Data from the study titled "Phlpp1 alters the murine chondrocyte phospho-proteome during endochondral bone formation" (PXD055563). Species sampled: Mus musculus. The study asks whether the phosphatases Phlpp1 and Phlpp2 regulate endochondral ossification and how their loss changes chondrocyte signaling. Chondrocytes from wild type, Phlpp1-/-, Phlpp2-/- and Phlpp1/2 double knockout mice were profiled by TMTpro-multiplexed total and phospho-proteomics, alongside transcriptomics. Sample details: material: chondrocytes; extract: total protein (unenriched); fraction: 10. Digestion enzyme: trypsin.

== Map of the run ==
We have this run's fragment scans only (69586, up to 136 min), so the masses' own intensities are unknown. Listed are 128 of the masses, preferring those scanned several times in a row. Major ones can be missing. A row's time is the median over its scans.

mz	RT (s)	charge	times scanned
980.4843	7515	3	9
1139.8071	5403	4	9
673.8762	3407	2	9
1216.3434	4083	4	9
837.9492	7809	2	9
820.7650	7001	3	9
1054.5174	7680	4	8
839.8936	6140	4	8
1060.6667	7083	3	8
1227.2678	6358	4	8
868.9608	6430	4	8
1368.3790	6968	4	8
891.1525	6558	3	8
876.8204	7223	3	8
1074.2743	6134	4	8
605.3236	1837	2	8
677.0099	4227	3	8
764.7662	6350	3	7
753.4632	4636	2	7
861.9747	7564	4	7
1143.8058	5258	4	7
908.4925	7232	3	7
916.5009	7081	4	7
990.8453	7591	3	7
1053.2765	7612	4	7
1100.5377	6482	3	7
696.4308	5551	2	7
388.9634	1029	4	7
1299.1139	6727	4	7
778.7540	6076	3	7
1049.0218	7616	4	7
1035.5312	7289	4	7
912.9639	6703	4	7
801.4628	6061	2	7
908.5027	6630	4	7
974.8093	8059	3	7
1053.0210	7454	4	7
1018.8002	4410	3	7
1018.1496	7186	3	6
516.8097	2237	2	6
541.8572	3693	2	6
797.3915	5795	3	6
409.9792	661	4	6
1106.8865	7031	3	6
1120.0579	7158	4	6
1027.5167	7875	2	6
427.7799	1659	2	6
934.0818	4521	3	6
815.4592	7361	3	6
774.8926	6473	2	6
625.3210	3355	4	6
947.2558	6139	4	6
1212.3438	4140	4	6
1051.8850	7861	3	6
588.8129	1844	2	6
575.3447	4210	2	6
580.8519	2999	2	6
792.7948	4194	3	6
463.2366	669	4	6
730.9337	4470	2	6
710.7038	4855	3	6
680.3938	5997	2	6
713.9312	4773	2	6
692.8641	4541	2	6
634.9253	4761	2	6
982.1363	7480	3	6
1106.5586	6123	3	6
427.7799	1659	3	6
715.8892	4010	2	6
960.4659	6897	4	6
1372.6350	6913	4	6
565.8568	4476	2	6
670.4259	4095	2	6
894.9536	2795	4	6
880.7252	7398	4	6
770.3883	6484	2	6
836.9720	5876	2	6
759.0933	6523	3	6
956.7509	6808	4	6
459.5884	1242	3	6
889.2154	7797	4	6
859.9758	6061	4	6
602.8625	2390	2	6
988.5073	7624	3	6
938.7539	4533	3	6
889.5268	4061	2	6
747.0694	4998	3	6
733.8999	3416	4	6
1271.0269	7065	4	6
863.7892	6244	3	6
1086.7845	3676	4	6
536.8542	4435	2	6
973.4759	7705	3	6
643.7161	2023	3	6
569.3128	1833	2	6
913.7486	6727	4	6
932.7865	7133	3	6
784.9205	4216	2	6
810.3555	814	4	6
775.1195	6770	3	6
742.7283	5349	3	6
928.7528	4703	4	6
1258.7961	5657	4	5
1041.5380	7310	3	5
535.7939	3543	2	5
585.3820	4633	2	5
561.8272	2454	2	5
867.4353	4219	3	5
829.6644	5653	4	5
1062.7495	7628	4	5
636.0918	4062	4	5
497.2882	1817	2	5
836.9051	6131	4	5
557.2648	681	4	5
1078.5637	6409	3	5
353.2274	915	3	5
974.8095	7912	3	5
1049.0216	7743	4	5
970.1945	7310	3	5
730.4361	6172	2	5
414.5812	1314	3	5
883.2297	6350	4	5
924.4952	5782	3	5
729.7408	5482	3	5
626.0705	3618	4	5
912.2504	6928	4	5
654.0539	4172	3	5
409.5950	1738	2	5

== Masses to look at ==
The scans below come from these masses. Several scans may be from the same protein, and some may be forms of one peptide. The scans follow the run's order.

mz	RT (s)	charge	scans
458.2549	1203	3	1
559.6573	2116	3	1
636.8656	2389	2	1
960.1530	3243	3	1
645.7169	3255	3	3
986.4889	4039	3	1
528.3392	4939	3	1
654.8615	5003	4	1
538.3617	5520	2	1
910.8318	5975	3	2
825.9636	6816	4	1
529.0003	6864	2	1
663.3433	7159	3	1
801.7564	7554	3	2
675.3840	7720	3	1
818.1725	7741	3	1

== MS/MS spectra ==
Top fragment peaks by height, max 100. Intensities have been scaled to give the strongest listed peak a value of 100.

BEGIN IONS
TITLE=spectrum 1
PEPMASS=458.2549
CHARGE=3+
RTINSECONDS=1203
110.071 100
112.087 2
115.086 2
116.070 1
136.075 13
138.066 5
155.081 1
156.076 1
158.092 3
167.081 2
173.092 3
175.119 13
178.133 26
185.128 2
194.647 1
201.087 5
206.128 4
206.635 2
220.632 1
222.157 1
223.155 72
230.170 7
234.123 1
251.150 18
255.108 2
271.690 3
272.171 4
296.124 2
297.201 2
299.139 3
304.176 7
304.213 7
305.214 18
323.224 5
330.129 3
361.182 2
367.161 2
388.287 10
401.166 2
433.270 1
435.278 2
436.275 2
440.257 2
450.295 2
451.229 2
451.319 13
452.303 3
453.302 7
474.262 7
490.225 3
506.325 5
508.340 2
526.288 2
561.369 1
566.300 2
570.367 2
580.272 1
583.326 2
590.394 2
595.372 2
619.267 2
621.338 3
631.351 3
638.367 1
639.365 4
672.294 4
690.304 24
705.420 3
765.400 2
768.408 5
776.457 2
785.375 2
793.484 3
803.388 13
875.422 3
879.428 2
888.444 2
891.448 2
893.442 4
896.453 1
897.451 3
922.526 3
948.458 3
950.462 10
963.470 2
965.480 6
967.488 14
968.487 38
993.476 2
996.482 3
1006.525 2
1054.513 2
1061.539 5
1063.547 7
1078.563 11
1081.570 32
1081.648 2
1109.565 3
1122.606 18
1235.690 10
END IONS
Matched peaks: 451.319 y1 +K(tmtpro), 304.213 y2++ +R, 793.484 y4 +AD, 922.526 y5 +E, 526.288 y6++ +E, 1122.606 y7 +A, 1235.690 y8 +I, 251.150 b2 +HI, 451.229 b4 +AE, 580.272 b5 +E, 590.394 y2-NH3, 705.420 y3-NH3, 776.457 y4-NH3, 304.176 b3-H2O, 223.155 a2, 330.129 internal AEE, 401.166 internal AEEA, 110.071 Imm-H, 112.087 Imm-R-NH3, 305.214 whole tag
Rank 1: HIAEEADRK(tmtpro) (0.99)
Source protein: Tropomyosin alpha-3 chain (Tpm3, P21107)

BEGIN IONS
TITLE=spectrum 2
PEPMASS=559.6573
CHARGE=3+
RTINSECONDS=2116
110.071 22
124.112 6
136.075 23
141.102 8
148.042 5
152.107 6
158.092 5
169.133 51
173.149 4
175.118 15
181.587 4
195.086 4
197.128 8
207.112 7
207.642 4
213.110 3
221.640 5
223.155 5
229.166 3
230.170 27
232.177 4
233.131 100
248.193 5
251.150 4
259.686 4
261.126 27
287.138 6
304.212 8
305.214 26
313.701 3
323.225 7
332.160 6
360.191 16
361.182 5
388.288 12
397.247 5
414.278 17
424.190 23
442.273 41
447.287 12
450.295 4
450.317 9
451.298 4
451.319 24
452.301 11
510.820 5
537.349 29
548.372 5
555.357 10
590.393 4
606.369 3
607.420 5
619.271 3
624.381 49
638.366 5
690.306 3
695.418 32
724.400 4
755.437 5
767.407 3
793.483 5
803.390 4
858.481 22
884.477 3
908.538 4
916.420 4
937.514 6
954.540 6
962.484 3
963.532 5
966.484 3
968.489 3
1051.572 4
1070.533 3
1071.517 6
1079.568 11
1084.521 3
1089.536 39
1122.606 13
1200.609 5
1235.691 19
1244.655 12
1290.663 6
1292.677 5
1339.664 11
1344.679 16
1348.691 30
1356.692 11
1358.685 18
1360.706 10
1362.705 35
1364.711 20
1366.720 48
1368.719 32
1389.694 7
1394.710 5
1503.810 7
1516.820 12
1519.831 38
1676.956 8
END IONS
Compared with scan 1, this peptide measures about 304.21 Da heavier. The peaks in common include that scan's y1, y2++, y4, y7 and y8. Shifted by that mass: that scan's b2 to 555.357, b4 to 755.437, b5 to 884.477.
Matched peaks: 451.319 y1 +K(tmtpro), 607.420 y2 +R, 304.212 y2++, 793.483 y4 +AD, 397.247 y4++, 1051.572 y6 +EE, 1122.606 y7 +A, 1235.691 y8 +I, 442.273 b1 +(tmtpro)-H, 221.640 b1++, 555.357 b2 +I, 313.701 b3++ +A, 755.437 b4 +E, 884.477 b5 +E, 1070.533 b7 +AD, 590.393 y2-NH3, 537.349 b2-H2O, 937.514 b6-H2O, 414.278 a1, 1676.956 parent, 110.071 Imm-H, 305.214 whole tag
Rank 1: (tmtpro)-HIAEEADRK(tmtpro) (0.99)
Source protein: Tropomyosin alpha-3 chain (Tpm3, P21107)

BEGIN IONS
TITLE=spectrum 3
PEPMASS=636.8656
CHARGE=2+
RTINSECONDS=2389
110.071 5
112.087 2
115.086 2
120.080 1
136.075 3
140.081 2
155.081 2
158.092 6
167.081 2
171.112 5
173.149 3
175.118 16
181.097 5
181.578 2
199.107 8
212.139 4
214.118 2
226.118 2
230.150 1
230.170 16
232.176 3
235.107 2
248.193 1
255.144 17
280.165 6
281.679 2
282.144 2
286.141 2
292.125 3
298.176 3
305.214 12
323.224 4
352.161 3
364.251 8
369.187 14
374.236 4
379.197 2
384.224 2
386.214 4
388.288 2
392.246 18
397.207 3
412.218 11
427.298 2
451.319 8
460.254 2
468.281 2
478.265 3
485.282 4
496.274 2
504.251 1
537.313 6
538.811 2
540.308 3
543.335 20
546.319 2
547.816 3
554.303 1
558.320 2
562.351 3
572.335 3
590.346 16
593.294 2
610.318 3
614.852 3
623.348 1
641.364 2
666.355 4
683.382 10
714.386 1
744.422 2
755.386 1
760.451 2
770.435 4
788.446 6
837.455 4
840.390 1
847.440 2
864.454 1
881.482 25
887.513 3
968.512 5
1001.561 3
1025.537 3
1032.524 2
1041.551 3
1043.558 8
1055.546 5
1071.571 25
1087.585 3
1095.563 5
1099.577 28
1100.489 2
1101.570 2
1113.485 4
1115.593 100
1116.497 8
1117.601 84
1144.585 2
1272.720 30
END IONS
Matched peaks: 175.118 y1 +R, 386.214 y3 +NP, 485.282 y4 +V, 683.382 y6 +PT, 881.482 y8 +PT, 392.246 b1 +(tmtpro)-S, 590.346 b3 +PT, 788.446 b5 +PT, 887.513 b6 +V, 1001.561 b7 +N, 158.092 y1-NH3, 255.144 y2-NH3, 369.187 y3-NH3, 666.355 y6-NH3, 864.454 y8-NH3, 572.335 b3-H2O, 770.435 b5-H2O, 364.251 a1, 562.351 a3, 760.451 a5, 1272.720 parent, 280.165 internal PTV-H2O, 298.176 internal PTV, 397.207 internal PTPT, 412.218 internal PTVN, 496.274 internal PTPTV, 610.318 internal PTPTVN, 112.087 Imm-R-NH3, 305.214 whole tag
Rank 1: (tmtpro)-SPTPTVNPR (0.99)
Source protein: HMG box transcription factor BBX (Bbx, Q8VBW5)

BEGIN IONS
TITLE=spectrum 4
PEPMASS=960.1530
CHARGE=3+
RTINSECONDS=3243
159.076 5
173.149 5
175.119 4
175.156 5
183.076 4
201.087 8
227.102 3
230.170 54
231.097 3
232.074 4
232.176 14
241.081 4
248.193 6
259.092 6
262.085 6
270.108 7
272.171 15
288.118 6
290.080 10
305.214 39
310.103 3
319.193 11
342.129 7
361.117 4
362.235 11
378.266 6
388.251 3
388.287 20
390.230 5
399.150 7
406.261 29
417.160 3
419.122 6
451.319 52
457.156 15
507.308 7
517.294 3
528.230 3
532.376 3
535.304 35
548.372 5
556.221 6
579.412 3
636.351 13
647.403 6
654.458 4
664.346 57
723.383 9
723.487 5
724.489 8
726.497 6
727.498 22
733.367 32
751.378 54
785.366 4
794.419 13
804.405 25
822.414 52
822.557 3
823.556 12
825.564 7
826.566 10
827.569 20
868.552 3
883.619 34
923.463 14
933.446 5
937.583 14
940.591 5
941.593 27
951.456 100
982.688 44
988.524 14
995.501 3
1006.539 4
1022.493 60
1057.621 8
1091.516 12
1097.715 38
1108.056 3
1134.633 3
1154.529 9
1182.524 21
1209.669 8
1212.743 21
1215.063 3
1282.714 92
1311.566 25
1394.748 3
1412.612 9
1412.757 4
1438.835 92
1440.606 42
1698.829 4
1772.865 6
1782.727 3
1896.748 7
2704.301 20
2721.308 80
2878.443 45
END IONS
Matched peaks: 451.319 y1 +K(tmtpro), 883.619 y2 +K(tmtpro), 982.688 y3 +V, 1097.715 y4 +D, 1212.743 y5 +D, 1438.835 y7 +PE, 1108.056 y14++, 406.261 b1 +(tmtpro)-T, 535.304 b2 +E, 664.346 b3 +E, 751.378 b4 +S, 822.414 b5 +A, 951.456 b6 +E, 1022.493 b7 +A, 1182.524 b8 +C(cam), 1311.566 b9 +E, 1440.606 b10 +E, 1896.748 b14, 517.294 b2-H2O, 733.367 b4-H2O, 804.405 b5-H2O, 933.446 b6-H2O, 378.266 a1, 507.308 a2, 636.351 a3, 723.383 a4, 794.419 a5, 923.463 a6, 1154.529 a8, 1412.612 a10, 2878.443 parent, 159.076 internal SA, 183.076 internal AE-H2O, 201.087 internal AE, 227.102 internal EP, 231.097 internal EE-CO, 232.074 internal AC(cam), 241.081 internal EE-H2O, 259.092 internal EE, 262.085 internal C(cam)E-CO, 270.108 internal ESA-H2O, 288.118 internal ESA, 290.080 internal C(cam)E, 342.129 internal PED, 361.117 internal EAC(cam), 417.160 internal EESA, 419.122 internal C(cam)EE, 457.156 internal PEDD, 532.376 internal VK(tmtpro), 556.221 internal PEDDV, 647.403 internal DVK(tmtpro), 988.524 internal PEDDVK(tmtpro), 305.214 whole tag
Rank 1: (tmtpro)-TEESAEAC(cam)EEPEDDVK(tmtpro)K(tmtpro) (0.99)
Source protein: ATP-dependent RNA helicase DDX18 (Ddx18, Q8K363)

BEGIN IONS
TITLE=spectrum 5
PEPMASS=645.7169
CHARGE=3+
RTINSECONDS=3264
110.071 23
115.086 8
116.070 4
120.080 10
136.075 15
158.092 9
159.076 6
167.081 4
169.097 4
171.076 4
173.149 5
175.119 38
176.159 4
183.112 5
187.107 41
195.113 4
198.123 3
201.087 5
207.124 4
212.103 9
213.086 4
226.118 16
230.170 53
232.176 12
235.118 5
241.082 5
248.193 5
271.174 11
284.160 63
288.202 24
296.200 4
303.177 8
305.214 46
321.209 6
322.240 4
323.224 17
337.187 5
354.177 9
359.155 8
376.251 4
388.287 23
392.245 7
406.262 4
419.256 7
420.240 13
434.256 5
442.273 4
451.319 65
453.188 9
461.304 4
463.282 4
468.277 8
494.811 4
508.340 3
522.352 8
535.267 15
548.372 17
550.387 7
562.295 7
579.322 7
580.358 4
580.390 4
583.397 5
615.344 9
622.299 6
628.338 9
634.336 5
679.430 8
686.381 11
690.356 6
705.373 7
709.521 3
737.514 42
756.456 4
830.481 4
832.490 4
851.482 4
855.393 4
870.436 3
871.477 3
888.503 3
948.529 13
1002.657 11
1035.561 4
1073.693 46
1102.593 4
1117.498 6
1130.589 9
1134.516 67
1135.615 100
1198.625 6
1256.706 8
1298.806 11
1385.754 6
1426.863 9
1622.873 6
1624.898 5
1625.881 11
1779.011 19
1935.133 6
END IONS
Matched peaks: 451.319 y1 +K(tmtpro), 550.387 y2 +V, 679.430 y3 +E, 851.482 y5 +GD, 948.529 y6 +P, 1035.561 y7 +S, 1198.625 y8 +Y, 737.514 b1 +(tmtpro)-K(tmtpro), 1256.706 b6, 1385.754 b7 +E, 709.521 a1, 1935.133 parent, 136.075 Imm-Y, 305.214 whole tag
Rank 1: (tmtpro)-K(tmtpro)YSPGDEVK(tmtpro) (0.99)
Source protein: Protein RRP5 homolog (Pdcd11, Q6NS46)

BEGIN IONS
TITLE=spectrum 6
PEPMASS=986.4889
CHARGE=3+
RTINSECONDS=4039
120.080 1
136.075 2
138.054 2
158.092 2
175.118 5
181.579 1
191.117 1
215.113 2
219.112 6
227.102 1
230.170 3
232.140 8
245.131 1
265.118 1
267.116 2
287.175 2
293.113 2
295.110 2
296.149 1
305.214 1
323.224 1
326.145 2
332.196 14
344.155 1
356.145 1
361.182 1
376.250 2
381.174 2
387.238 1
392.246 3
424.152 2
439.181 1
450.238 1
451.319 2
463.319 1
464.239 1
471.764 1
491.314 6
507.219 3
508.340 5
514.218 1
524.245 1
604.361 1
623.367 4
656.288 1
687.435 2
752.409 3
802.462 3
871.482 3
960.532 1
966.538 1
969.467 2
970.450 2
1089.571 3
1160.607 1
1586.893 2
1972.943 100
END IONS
Matched peaks: 451.319 y1 +K(tmtpro), 508.340 y2 +G, 623.367 y3 +N(deam), 752.409 y4 +E, 966.538 y6 +TL, 392.246 b1 +(tmtpro)-S, 491.314 b2 +V, 687.435 b4 +PV, 802.462 b5 +D, 960.532 b7 +SA, 1089.571 b8 +E, 1160.607 b9 +A, 871.482 b6-H2O, 463.319 a2, 305.214 whole tag
Rank 1: (tmtpro)-SVPVDSAEAQSGGM(ox)PEETLEN(deam)GK(tmtpro) (0.80) / (tmtpro)-SVPVDSAEAQSGGMP(ox)EETLEN(deam)GK(tmtpro) (0.20)
Same sequence; the site is what is uncertain.
Source protein: ATP-dependent RNA helicase DDX18 (Ddx18, Q8K363)

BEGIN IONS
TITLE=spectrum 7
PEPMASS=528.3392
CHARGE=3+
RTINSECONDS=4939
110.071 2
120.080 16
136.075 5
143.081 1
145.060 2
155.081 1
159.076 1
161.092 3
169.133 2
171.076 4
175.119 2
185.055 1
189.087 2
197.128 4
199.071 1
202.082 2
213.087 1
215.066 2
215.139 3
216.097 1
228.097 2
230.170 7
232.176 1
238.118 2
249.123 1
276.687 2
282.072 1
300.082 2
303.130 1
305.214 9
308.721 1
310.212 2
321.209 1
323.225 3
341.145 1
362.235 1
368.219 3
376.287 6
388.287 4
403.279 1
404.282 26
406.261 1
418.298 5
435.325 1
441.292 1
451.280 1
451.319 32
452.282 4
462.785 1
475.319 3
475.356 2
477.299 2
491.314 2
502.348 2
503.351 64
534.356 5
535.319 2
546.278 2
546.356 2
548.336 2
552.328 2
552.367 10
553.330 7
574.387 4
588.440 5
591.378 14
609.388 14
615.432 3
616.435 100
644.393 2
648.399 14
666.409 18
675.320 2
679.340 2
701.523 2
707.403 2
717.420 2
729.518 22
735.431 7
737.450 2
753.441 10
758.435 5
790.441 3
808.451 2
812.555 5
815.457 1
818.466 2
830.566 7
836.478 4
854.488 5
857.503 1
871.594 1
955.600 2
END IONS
Matched peaks: 451.319 y1 +K(tmtpro), 552.367 y2 +T, 276.687 y2++, 609.388 y3 +G, 666.409 y4 +G, 753.441 y5 +S, 854.488 y6 +T, 404.282 b1 +(tmtpro)-V, 503.351 b2 +V, 616.435 b3 +L, 729.518 b4 +I, 830.566 b5 +T, 534.356 y2-H2O, 591.378 y3-H2O, 648.399 y4-H2O, 735.431 y5-H2O, 368.219 y5-H2O++, 836.478 y6-H2O, 812.555 b5-H2O, 376.287 a1, 475.356 a2, 588.440 a3, 701.523 a4, 145.060 internal SG, 159.076 internal GT, 161.092 internal TS-CO, 171.076 internal TS-H2O, 189.087 internal TS, 197.128 internal IT-H2O, 202.082 internal SGG, 215.139 internal IT, 216.097 internal GGT, 303.130 internal TSGG, 305.214 whole tag
Rank 1: (tmtpro)-VVLITSGGTK(tmtpro) (0.99)
Source protein: Phosphopantothenate--cysteine ligase (Ppcs, Q8VDG5)

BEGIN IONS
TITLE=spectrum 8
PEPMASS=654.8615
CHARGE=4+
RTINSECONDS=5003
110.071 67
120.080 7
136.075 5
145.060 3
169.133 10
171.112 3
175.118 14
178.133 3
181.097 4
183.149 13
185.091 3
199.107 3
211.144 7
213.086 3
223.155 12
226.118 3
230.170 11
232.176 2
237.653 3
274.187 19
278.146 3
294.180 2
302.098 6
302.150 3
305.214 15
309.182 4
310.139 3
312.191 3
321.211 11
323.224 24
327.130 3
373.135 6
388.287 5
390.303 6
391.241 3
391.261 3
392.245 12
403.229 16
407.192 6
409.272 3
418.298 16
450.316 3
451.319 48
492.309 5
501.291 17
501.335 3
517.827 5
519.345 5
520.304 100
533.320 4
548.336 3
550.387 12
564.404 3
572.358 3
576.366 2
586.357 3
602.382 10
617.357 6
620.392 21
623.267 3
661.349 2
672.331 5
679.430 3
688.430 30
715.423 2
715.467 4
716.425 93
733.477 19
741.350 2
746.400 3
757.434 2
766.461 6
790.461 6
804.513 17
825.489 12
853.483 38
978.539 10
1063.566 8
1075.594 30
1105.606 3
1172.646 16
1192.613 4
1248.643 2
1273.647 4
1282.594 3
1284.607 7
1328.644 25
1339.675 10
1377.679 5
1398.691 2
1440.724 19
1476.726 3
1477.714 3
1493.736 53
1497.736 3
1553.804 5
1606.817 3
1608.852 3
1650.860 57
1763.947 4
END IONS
Matched peaks: 451.319 y1 +K(tmtpro), 550.387 y2 +V, 679.430 y3 +E, 766.461 y4 +S, 978.539 y6 +PD, 1075.594 y7 +P, 1172.646 y8 +P, 418.298 b1 +(tmtpro)-L, 519.345 b2 +T, 620.392 b3 +T, 733.477 b4 +L, 804.513 b5 +A, 501.335 b2-H2O, 602.382 b3-H2O, 715.467 b4-H2O, 390.303 a1, 305.214 whole tag
Rank 1: (tmtpro)-LTTLANGEAAPTPPPDSEVK(tmtpro) (0.90)
Source protein: ATP-dependent RNA helicase DDX18 (Ddx18, Q8K363)

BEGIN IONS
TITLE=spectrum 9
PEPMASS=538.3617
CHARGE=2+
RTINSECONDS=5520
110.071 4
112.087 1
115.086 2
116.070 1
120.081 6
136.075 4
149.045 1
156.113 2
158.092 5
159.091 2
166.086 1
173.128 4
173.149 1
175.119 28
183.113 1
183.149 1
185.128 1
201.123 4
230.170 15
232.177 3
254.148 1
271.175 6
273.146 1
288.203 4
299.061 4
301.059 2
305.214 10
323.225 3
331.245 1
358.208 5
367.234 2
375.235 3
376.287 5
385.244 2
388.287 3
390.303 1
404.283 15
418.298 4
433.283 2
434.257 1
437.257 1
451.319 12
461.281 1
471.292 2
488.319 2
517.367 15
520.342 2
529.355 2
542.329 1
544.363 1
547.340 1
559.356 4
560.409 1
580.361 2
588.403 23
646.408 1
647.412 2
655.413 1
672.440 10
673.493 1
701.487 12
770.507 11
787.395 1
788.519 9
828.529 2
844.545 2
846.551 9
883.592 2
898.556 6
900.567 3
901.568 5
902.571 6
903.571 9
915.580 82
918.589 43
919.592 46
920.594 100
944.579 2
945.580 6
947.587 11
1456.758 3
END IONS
Matched peaks: 175.119 y1 +R, 288.203 y2 +L, 375.235 y3 +S, 488.319 y4 +L, 559.356 y5 +A, 672.440 y6 +L, 404.283 b1 +(tmtpro)-V, 517.367 b2 +L, 588.403 b3 +A, 701.487 b4 +L, 788.519 b5 +S, 158.092 y1-NH3, 271.175 y2-NH3, 358.208 y3-NH3, 471.292 y4-NH3, 542.329 y5-NH3, 655.413 y6-NH3, 770.507 b5-H2O, 883.592 b6-H2O, 376.287 a1, 560.409 a3, 673.493 a4, 529.355 parent-H2O++, 385.244 internal LALS, 112.087 Imm-R-NH3, 305.214 whole tag
Rank 1: (tmtpro)-VLALSLR (0.99)
Source protein: Protein RRP5 homolog (Pdcd11, Q6NS46) (or a close relative)

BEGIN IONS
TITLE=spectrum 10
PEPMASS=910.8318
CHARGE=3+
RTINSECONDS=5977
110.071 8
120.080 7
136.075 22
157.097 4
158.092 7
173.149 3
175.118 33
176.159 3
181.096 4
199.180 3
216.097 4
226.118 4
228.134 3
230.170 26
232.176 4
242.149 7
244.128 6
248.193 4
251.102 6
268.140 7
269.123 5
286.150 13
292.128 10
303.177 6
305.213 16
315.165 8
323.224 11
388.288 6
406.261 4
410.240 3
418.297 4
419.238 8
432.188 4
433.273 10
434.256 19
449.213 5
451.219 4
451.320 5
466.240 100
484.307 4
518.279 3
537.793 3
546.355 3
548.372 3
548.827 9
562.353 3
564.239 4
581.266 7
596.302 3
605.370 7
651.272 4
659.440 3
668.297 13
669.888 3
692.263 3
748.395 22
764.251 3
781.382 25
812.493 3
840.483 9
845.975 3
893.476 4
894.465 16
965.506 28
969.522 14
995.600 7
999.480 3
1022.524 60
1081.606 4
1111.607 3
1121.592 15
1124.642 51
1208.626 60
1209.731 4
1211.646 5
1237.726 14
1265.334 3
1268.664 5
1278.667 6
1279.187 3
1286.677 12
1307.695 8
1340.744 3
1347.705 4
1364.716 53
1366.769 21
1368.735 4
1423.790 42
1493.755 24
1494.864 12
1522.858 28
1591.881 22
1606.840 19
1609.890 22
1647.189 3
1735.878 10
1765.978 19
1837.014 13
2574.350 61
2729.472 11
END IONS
Matched peaks: 175.118 y1 +R, 303.177 y2 +Q, 466.240 y3 +Y, 581.266 y4 +D, 668.297 y5 +S, 781.382 y6 +L, 894.465 y7 +I, 965.506 y8 +A, 1022.524 y9 +G, 1121.592 y10 +V, 1208.626 y11 +S, 1307.695 y12 +V, 1364.716 y13 +G, 1493.755 y14 +E, 1606.840 y15 +I, 1735.878 y16 +E, 434.256 b1 +(tmtpro)-E, 995.600 b3 +K(tmtpro)E, 1124.642 b4 +E, 1237.726 b5 +I, 1366.769 b6 +E, 1423.790 b7 +G, 1522.858 b8 +V, 1609.890 b9 +S, 1765.978 b11 +VG, 1837.014 b12 +A, 158.092 y1-NH3, 286.150 y2-NH3, 449.213 y3-NH3, 564.239 y4-NH3, 651.272 y5-NH3, 596.302 y11-NH3++, 1591.881 b9-H2O, 845.975 b10-H2O++, 406.261 a1, 1209.731 a5, 1494.864 a8, 157.097 internal GV, 226.118 internal GVS-H2O, 228.134 internal VGA, 242.149 internal GAI, 244.128 internal GVS, 292.128 internal YQ, 315.165 internal SVGA, 562.353 internal K(tmtpro)E, 136.075 Imm-Y, 305.213 whole tag
Rank 1: (tmtpro)-EK(tmtpro)EEIEGVSVGAILSDYQR (0.99)
Source protein: Diphthine--ammonia ligase (Dph6, Q9CQ28)

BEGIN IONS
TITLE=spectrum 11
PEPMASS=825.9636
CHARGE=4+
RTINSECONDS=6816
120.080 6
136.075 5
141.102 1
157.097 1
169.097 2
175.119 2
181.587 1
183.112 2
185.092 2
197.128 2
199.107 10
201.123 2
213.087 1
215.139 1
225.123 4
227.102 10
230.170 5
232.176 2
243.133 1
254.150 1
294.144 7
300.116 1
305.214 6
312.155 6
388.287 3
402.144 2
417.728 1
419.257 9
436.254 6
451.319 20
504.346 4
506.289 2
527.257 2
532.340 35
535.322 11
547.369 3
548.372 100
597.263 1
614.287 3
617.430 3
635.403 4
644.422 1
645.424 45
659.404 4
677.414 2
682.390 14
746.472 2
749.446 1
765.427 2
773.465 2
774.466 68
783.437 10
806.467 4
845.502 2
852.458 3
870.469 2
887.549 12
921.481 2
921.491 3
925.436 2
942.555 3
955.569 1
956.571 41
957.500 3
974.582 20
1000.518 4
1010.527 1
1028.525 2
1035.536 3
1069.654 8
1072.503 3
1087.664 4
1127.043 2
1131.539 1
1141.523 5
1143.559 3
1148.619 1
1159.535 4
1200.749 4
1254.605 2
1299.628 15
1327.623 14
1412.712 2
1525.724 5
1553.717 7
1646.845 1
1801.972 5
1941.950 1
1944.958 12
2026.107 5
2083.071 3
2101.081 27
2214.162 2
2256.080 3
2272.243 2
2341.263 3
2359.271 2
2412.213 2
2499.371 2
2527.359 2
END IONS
Matched peaks: 451.319 y1 +K(tmtpro), 548.372 y2 +P, 677.414 y3 +E, 845.502 y5 +AP, 942.555 y6 +P, 1801.972 y14, 2101.081 y17 +PSD, 2214.162 y18 +L, 419.257 b1 +(tmtpro)-N, 532.340 b2 +L, 645.424 b3 +I, 774.466 b4 +E, 887.549 b5 +L, 974.582 b6 +S, 1087.664 b7 +L, 1200.749 b8 +L, 2026.107 b16, 2272.243 b18 +VF, 2359.271 b19 +S, 2527.359 b21 +PA, 659.404 y3-H2O, 506.289 y7-H2O++, 2083.071 y17-H2O, 956.571 b6-H2O, 1069.654 b7-H2O, 2341.263 b19-H2O, 504.346 a2, 617.430 a3, 746.472 a4, 2499.371 a21, 141.102 internal PA-CO, 157.097 internal PS-CO, 169.097 internal PA, 183.112 internal LS-H2O, 185.092 internal PS, 199.107 internal PE-CO, 201.123 internal LS, 213.087 internal PD, 215.139 internal IE-CO, 225.123 internal IE-H2O, 227.102 internal PE, 243.133 internal IE, 300.116 internal PSD, 312.155 internal PDV, 614.287 internal PSDTGR, 120.080 Imm-F, 305.214 whole tag
Rank 1: (tmtpro)-NLIELSLLPSDTGRPDVFSPAPEPK(tmtpro) (0.99)
Source protein: Protein RRP5 homolog (Pdcd11, Q6NS46)

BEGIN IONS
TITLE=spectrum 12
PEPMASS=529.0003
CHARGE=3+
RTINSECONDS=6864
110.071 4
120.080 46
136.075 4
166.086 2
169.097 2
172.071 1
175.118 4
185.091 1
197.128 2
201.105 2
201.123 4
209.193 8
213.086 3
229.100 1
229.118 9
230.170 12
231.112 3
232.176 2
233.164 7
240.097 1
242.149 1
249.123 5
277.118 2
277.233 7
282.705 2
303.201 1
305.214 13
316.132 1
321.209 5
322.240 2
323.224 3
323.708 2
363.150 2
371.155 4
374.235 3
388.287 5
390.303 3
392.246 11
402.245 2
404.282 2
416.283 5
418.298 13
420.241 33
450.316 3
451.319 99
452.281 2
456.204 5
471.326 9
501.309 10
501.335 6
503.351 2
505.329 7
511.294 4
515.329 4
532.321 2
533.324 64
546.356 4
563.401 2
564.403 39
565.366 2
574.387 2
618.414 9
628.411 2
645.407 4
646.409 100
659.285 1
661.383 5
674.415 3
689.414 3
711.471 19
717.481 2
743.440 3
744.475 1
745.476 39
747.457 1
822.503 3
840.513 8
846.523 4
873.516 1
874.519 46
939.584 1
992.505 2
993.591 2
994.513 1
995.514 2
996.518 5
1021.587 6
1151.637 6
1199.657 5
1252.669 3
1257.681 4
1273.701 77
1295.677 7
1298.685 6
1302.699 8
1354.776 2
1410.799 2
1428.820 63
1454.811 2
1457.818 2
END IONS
Matched peaks: 451.319 y1 +K(tmtpro), 564.403 y2 +I, 282.705 y2++, 711.471 y3 +F, 840.513 y4 +E, 939.584 y5 +V, 420.241 b1 +(tmtpro)-D, 533.324 b2 +I, 646.409 b3 +I, 745.476 b4 +V, 874.519 b5 +E, 1021.587 b6 +F, 822.503 y4-H2O, 392.246 a1, 505.329 a2, 618.414 a3, 717.481 a4, 846.523 a5, 993.591 a6, 201.123 internal VE-CO, 229.118 internal VE, 249.123 internal EF-CO, 277.118 internal EF, 120.080 Imm-F, 305.214 whole tag
Rank 1: (tmtpro)-DIIVEFIK(tmtpro) (0.99)
Source protein: Pre-mRNA-splicing factor 38A (Prpf38a, Q4FK66)

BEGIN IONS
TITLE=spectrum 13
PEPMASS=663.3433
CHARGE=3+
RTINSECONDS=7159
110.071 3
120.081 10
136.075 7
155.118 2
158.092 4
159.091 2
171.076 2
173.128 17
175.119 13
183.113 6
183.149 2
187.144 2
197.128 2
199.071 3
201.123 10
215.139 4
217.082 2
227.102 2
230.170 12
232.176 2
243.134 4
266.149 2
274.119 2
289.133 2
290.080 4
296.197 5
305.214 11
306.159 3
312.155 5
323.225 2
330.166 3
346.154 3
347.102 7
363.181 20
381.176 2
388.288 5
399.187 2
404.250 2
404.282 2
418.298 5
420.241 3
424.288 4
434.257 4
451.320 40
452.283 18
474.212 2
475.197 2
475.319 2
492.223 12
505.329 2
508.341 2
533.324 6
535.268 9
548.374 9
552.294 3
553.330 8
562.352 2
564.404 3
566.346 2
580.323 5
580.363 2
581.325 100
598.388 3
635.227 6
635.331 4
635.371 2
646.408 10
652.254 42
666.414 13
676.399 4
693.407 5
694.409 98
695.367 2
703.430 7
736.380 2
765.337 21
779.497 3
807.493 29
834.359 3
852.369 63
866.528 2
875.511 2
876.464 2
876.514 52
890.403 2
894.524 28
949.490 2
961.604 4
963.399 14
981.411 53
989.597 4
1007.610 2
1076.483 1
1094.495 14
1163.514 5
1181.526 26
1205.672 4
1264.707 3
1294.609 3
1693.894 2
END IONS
Matched peaks: 175.119 y1 +R, 306.159 y2 +M, 363.181 y3 +G, 492.223 y4 +E, 652.254 y5 +C(cam), 765.337 y6 +L, 852.369 y7 +S, 981.411 y8 +E, 1094.495 y9 +L, 1181.526 y10 +S, 1294.609 y11 +L, 452.283 b1 +(tmtpro)-F, 581.325 b2 +E, 694.409 b3 +I, 807.493 b4 +L, 894.524 b5 +S, 1007.610 b6 +L, 158.092 y1-NH3, 289.133 y2-NH3, 346.154 y3-NH3, 474.212 y4-H2O, 475.197 y4-NH3, 635.227 y5-NH3, 834.359 y7-H2O, 963.399 y8-H2O, 1076.483 y9-H2O, 1163.514 y10-H2O, 676.399 b3-H2O, 876.514 b5-H2O, 989.597 b6-H2O, 1205.672 b8-H2O, 424.288 a1, 553.330 a2, 666.414 a3, 779.497 a4, 866.528 a5, 173.128 internal LS-CO, 183.113 internal LS-H2O, 199.071 internal ES-H2O, 201.123 internal LS, 215.139 internal EI-CO, 217.082 internal ES, 243.134 internal EI, 290.080 internal C(cam)E, 312.155 internal SLE-H2O, 330.166 internal SLE, 347.102 internal C(cam)EG, 120.081 Imm-F, 305.214 whole tag
Rank 1: (tmtpro)-FEILSLESLC(cam)EGMR (0.99)
Source protein: Protein RRP5 homolog (Pdcd11, Q6NS46)

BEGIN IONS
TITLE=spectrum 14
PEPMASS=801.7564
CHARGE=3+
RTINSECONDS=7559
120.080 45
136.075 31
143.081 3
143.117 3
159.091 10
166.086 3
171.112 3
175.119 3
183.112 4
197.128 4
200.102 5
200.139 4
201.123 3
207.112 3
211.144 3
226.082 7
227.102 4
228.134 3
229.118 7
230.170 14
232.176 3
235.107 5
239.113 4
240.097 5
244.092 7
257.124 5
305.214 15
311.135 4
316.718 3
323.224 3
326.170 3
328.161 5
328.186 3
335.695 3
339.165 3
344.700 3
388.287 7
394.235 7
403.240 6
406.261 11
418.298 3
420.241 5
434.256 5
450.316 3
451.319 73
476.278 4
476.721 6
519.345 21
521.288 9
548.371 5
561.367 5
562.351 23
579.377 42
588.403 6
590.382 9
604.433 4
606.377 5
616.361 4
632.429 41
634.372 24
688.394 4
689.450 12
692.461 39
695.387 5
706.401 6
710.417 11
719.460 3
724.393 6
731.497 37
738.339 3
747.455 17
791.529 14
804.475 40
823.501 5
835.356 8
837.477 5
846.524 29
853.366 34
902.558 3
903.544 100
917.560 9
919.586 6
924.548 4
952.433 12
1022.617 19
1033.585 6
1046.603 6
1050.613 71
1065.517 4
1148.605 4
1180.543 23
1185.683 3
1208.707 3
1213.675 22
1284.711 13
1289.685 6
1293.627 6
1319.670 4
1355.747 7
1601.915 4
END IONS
Matched peaks: 451.319 y1 +K(tmtpro), 579.377 y2 +Q, 710.417 y3 +M, 823.501 y4 +L, 924.548 y5 +T, 420.241 b1 +(tmtpro)-D, 738.339 b4 +C(cam)GT, 853.366 b5 +D, 952.433 b6 +V, 1065.517 b7 +L, 1180.543 b8 +D, 1293.627 b9 +L, 561.367 y2-H2O, 562.351 y2-NH3, 835.356 b5-H2O, 328.186 internal DVL, 159.091 Imm-W, 305.214 whole tag
Rank 1: (tmtpro)-DC(cam)GTDVLDLWTLMQK(tmtpro) (0.99)
Source protein: Isoamyl acetate-hydrolyzing esterase 1 homolog (Iah1, Q9DB29)
Apparently also in the isolation window: (tmtpro)-TLLVDGFYAAQQVLQK(tmtpro), 3+, precursor 801.47. Ions: 519.345 b2, 632.429 b3, 692.461 y3, 731.497 b4, 791.529 y4, 846.524 b5, 903.544 b6, 919.586 y5, 1050.613 b7, 1213.675 b8, 1284.711 b9, 1355.747 b10

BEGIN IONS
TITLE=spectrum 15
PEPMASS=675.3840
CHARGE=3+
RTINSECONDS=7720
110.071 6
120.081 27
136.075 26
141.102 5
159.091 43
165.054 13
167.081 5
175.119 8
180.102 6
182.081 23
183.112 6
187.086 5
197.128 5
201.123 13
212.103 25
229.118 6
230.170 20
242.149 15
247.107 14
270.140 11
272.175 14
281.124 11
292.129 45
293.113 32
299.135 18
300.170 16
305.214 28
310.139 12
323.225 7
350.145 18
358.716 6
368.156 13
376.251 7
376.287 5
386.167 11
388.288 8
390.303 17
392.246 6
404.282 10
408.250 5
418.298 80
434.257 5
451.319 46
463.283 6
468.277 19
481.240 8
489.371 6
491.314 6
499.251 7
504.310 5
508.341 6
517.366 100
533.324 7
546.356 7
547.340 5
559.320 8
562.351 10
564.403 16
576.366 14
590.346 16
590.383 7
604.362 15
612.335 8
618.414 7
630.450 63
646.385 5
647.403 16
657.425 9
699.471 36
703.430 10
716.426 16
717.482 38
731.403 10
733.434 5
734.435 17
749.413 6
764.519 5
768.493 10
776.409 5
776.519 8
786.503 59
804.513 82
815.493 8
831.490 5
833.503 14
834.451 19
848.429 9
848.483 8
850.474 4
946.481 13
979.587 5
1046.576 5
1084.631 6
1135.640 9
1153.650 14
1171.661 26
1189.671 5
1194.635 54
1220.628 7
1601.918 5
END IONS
Matched peaks: 182.081 y1 +Y, 310.139 y2 +Q, 1220.628 y10, 418.298 b1 +(tmtpro)-L, 517.366 b2 +V, 630.450 b3 +L, 717.482 b4 +S, 804.513 b5 +S, 1189.671 b9, 1601.918 b12 +ILW, 292.129 y2-H2O, 293.113 y2-NH3, 699.471 b4-H2O, 786.503 b5-H2O, 1084.631 b8-H2O, 1171.661 b9-H2O, 390.303 a1, 489.371 a2, 776.519 a5, 183.112 internal LS-H2O, 201.123 internal LS, 212.103 internal PN, 242.149 internal LQ, 272.175 internal LW-CO, 281.124 internal SPN-H2O, 299.135 internal SPN, 300.170 internal LW, 386.167 internal SSPN, 499.251 internal PNSSI, 612.335 internal PNSSIL, 136.075 Imm-Y, 159.091 Imm-W, 305.214 whole tag
Rank 1: (tmtpro)-LVLSSPNSSILWLQY (0.99)
Source protein: Protein RRP5 homolog (Pdcd11, Q6NS46)

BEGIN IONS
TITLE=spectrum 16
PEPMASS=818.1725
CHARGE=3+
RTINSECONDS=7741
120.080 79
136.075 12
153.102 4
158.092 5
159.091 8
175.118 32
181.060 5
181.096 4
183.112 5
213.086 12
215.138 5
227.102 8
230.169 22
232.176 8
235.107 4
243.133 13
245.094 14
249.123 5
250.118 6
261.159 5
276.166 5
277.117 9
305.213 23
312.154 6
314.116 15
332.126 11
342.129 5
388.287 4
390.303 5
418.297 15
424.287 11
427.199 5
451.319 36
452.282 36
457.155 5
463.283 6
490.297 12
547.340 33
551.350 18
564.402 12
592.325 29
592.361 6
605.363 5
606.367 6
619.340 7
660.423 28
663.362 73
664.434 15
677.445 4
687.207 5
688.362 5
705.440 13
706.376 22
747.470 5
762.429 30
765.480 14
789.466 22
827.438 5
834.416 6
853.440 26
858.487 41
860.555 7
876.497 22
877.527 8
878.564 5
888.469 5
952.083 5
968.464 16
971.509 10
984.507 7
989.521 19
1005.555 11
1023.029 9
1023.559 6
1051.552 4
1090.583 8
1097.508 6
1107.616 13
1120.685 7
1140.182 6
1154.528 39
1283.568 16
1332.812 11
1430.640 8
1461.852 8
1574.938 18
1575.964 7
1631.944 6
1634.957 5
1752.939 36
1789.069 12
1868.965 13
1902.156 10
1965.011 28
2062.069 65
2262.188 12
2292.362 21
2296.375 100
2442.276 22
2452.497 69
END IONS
Matched peaks: 451.319 y1 +K(tmtpro), 564.402 y2 +L, 877.527 y5 +PSE, 1332.812 y9, 1461.852 y10 +E, 1574.938 y11 +L, 1789.069 y13 +TI, 1902.156 y14 +L, 452.282 b1 +(tmtpro)-F, 551.350 b2 +V, 664.434 b3 +L, 765.480 b4 +T, 878.564 b5 +I, 1120.685 b7 +LE, 1575.964 b11, 747.470 b4-H2O, 860.555 b5-H2O, 424.287 a1, 2452.497 parent, 120.080 Imm-F, 305.213 whole tag
Rank 1: (tmtpro)-FVLTILELSVRPSELK(tmtpro) (0.99)
Source protein: Protein RRP5 homolog (Pdcd11, Q6NS46)

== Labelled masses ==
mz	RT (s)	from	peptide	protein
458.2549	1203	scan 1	HIAEEADRK(tmtpro)	Tpm3
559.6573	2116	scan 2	(tmtpro)-HIAEEADRK(tmtpro)	Tpm3
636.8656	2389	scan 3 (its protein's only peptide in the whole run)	(tmtpro)-SPTPTVNPR	Bbx (rests on one peptide)
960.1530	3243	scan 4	(tmtpro)-TEESAEAC(cam)EEPEDDVK(tmtpro)K(tmtpro)	Ddx18
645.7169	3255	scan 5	(tmtpro)-K(tmtpro)YSPGDEVK(tmtpro)	Pdcd11
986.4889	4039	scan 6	(tmtpro)-SVPVDSAEAQSGGM(ox)PEETLEN(deam)GK(tmtpro) (site uncertain)	Ddx18
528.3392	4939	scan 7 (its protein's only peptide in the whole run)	(tmtpro)-VVLITSGGTK(tmtpro)	Ppcs (rests on one peptide)
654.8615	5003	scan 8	(tmtpro)-LTTLANGEAAPTPPPDSEVK(tmtpro)	Ddx18
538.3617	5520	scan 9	(tmtpro)-VLALSLR	Pdcd11 (or a close relative)
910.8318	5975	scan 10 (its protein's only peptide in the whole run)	(tmtpro)-EK(tmtpro)EEIEGVSVGAILSDYQR	Dph6 (rests on one peptide)
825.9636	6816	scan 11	(tmtpro)-NLIELSLLPSDTGRPDVFSPAPEPK(tmtpro)	Pdcd11
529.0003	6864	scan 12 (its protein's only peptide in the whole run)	(tmtpro)-DIIVEFIK(tmtpro)	Prpf38a (rests on one peptide)
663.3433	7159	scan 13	(tmtpro)-FEILSLESLC(cam)EGMR	Pdcd11
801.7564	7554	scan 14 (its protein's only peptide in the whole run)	(tmtpro)-DC(cam)GTDVLDLWTLMQK(tmtpro)	Iah1 (rests on one peptide)
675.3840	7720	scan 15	(tmtpro)-LVLSSPNSSILWLQY	Pdcd11
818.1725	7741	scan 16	(tmtpro)-FVLTILELSVRPSELK(tmtpro)	Pdcd11

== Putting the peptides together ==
- Scans 4, 6 and 8: 3 peptides of ATP-dependent RNA helicase DDX18 (Ddx18, Q8K363). These scans cover residues 60-82, 90-109 and 131-147 of its 660 residues.
- Scans 5, 9, 11, 13, 15 and 16: 6 peptides of Protein RRP5 homolog (Pdcd11, Q6NS46). These scans cover residues 72-85, 496-504, 1122-1137, 1303-1309, 1400-1424 and 1602-1616 of its 1862 residues. 1 of the peptides could also come from a close relative.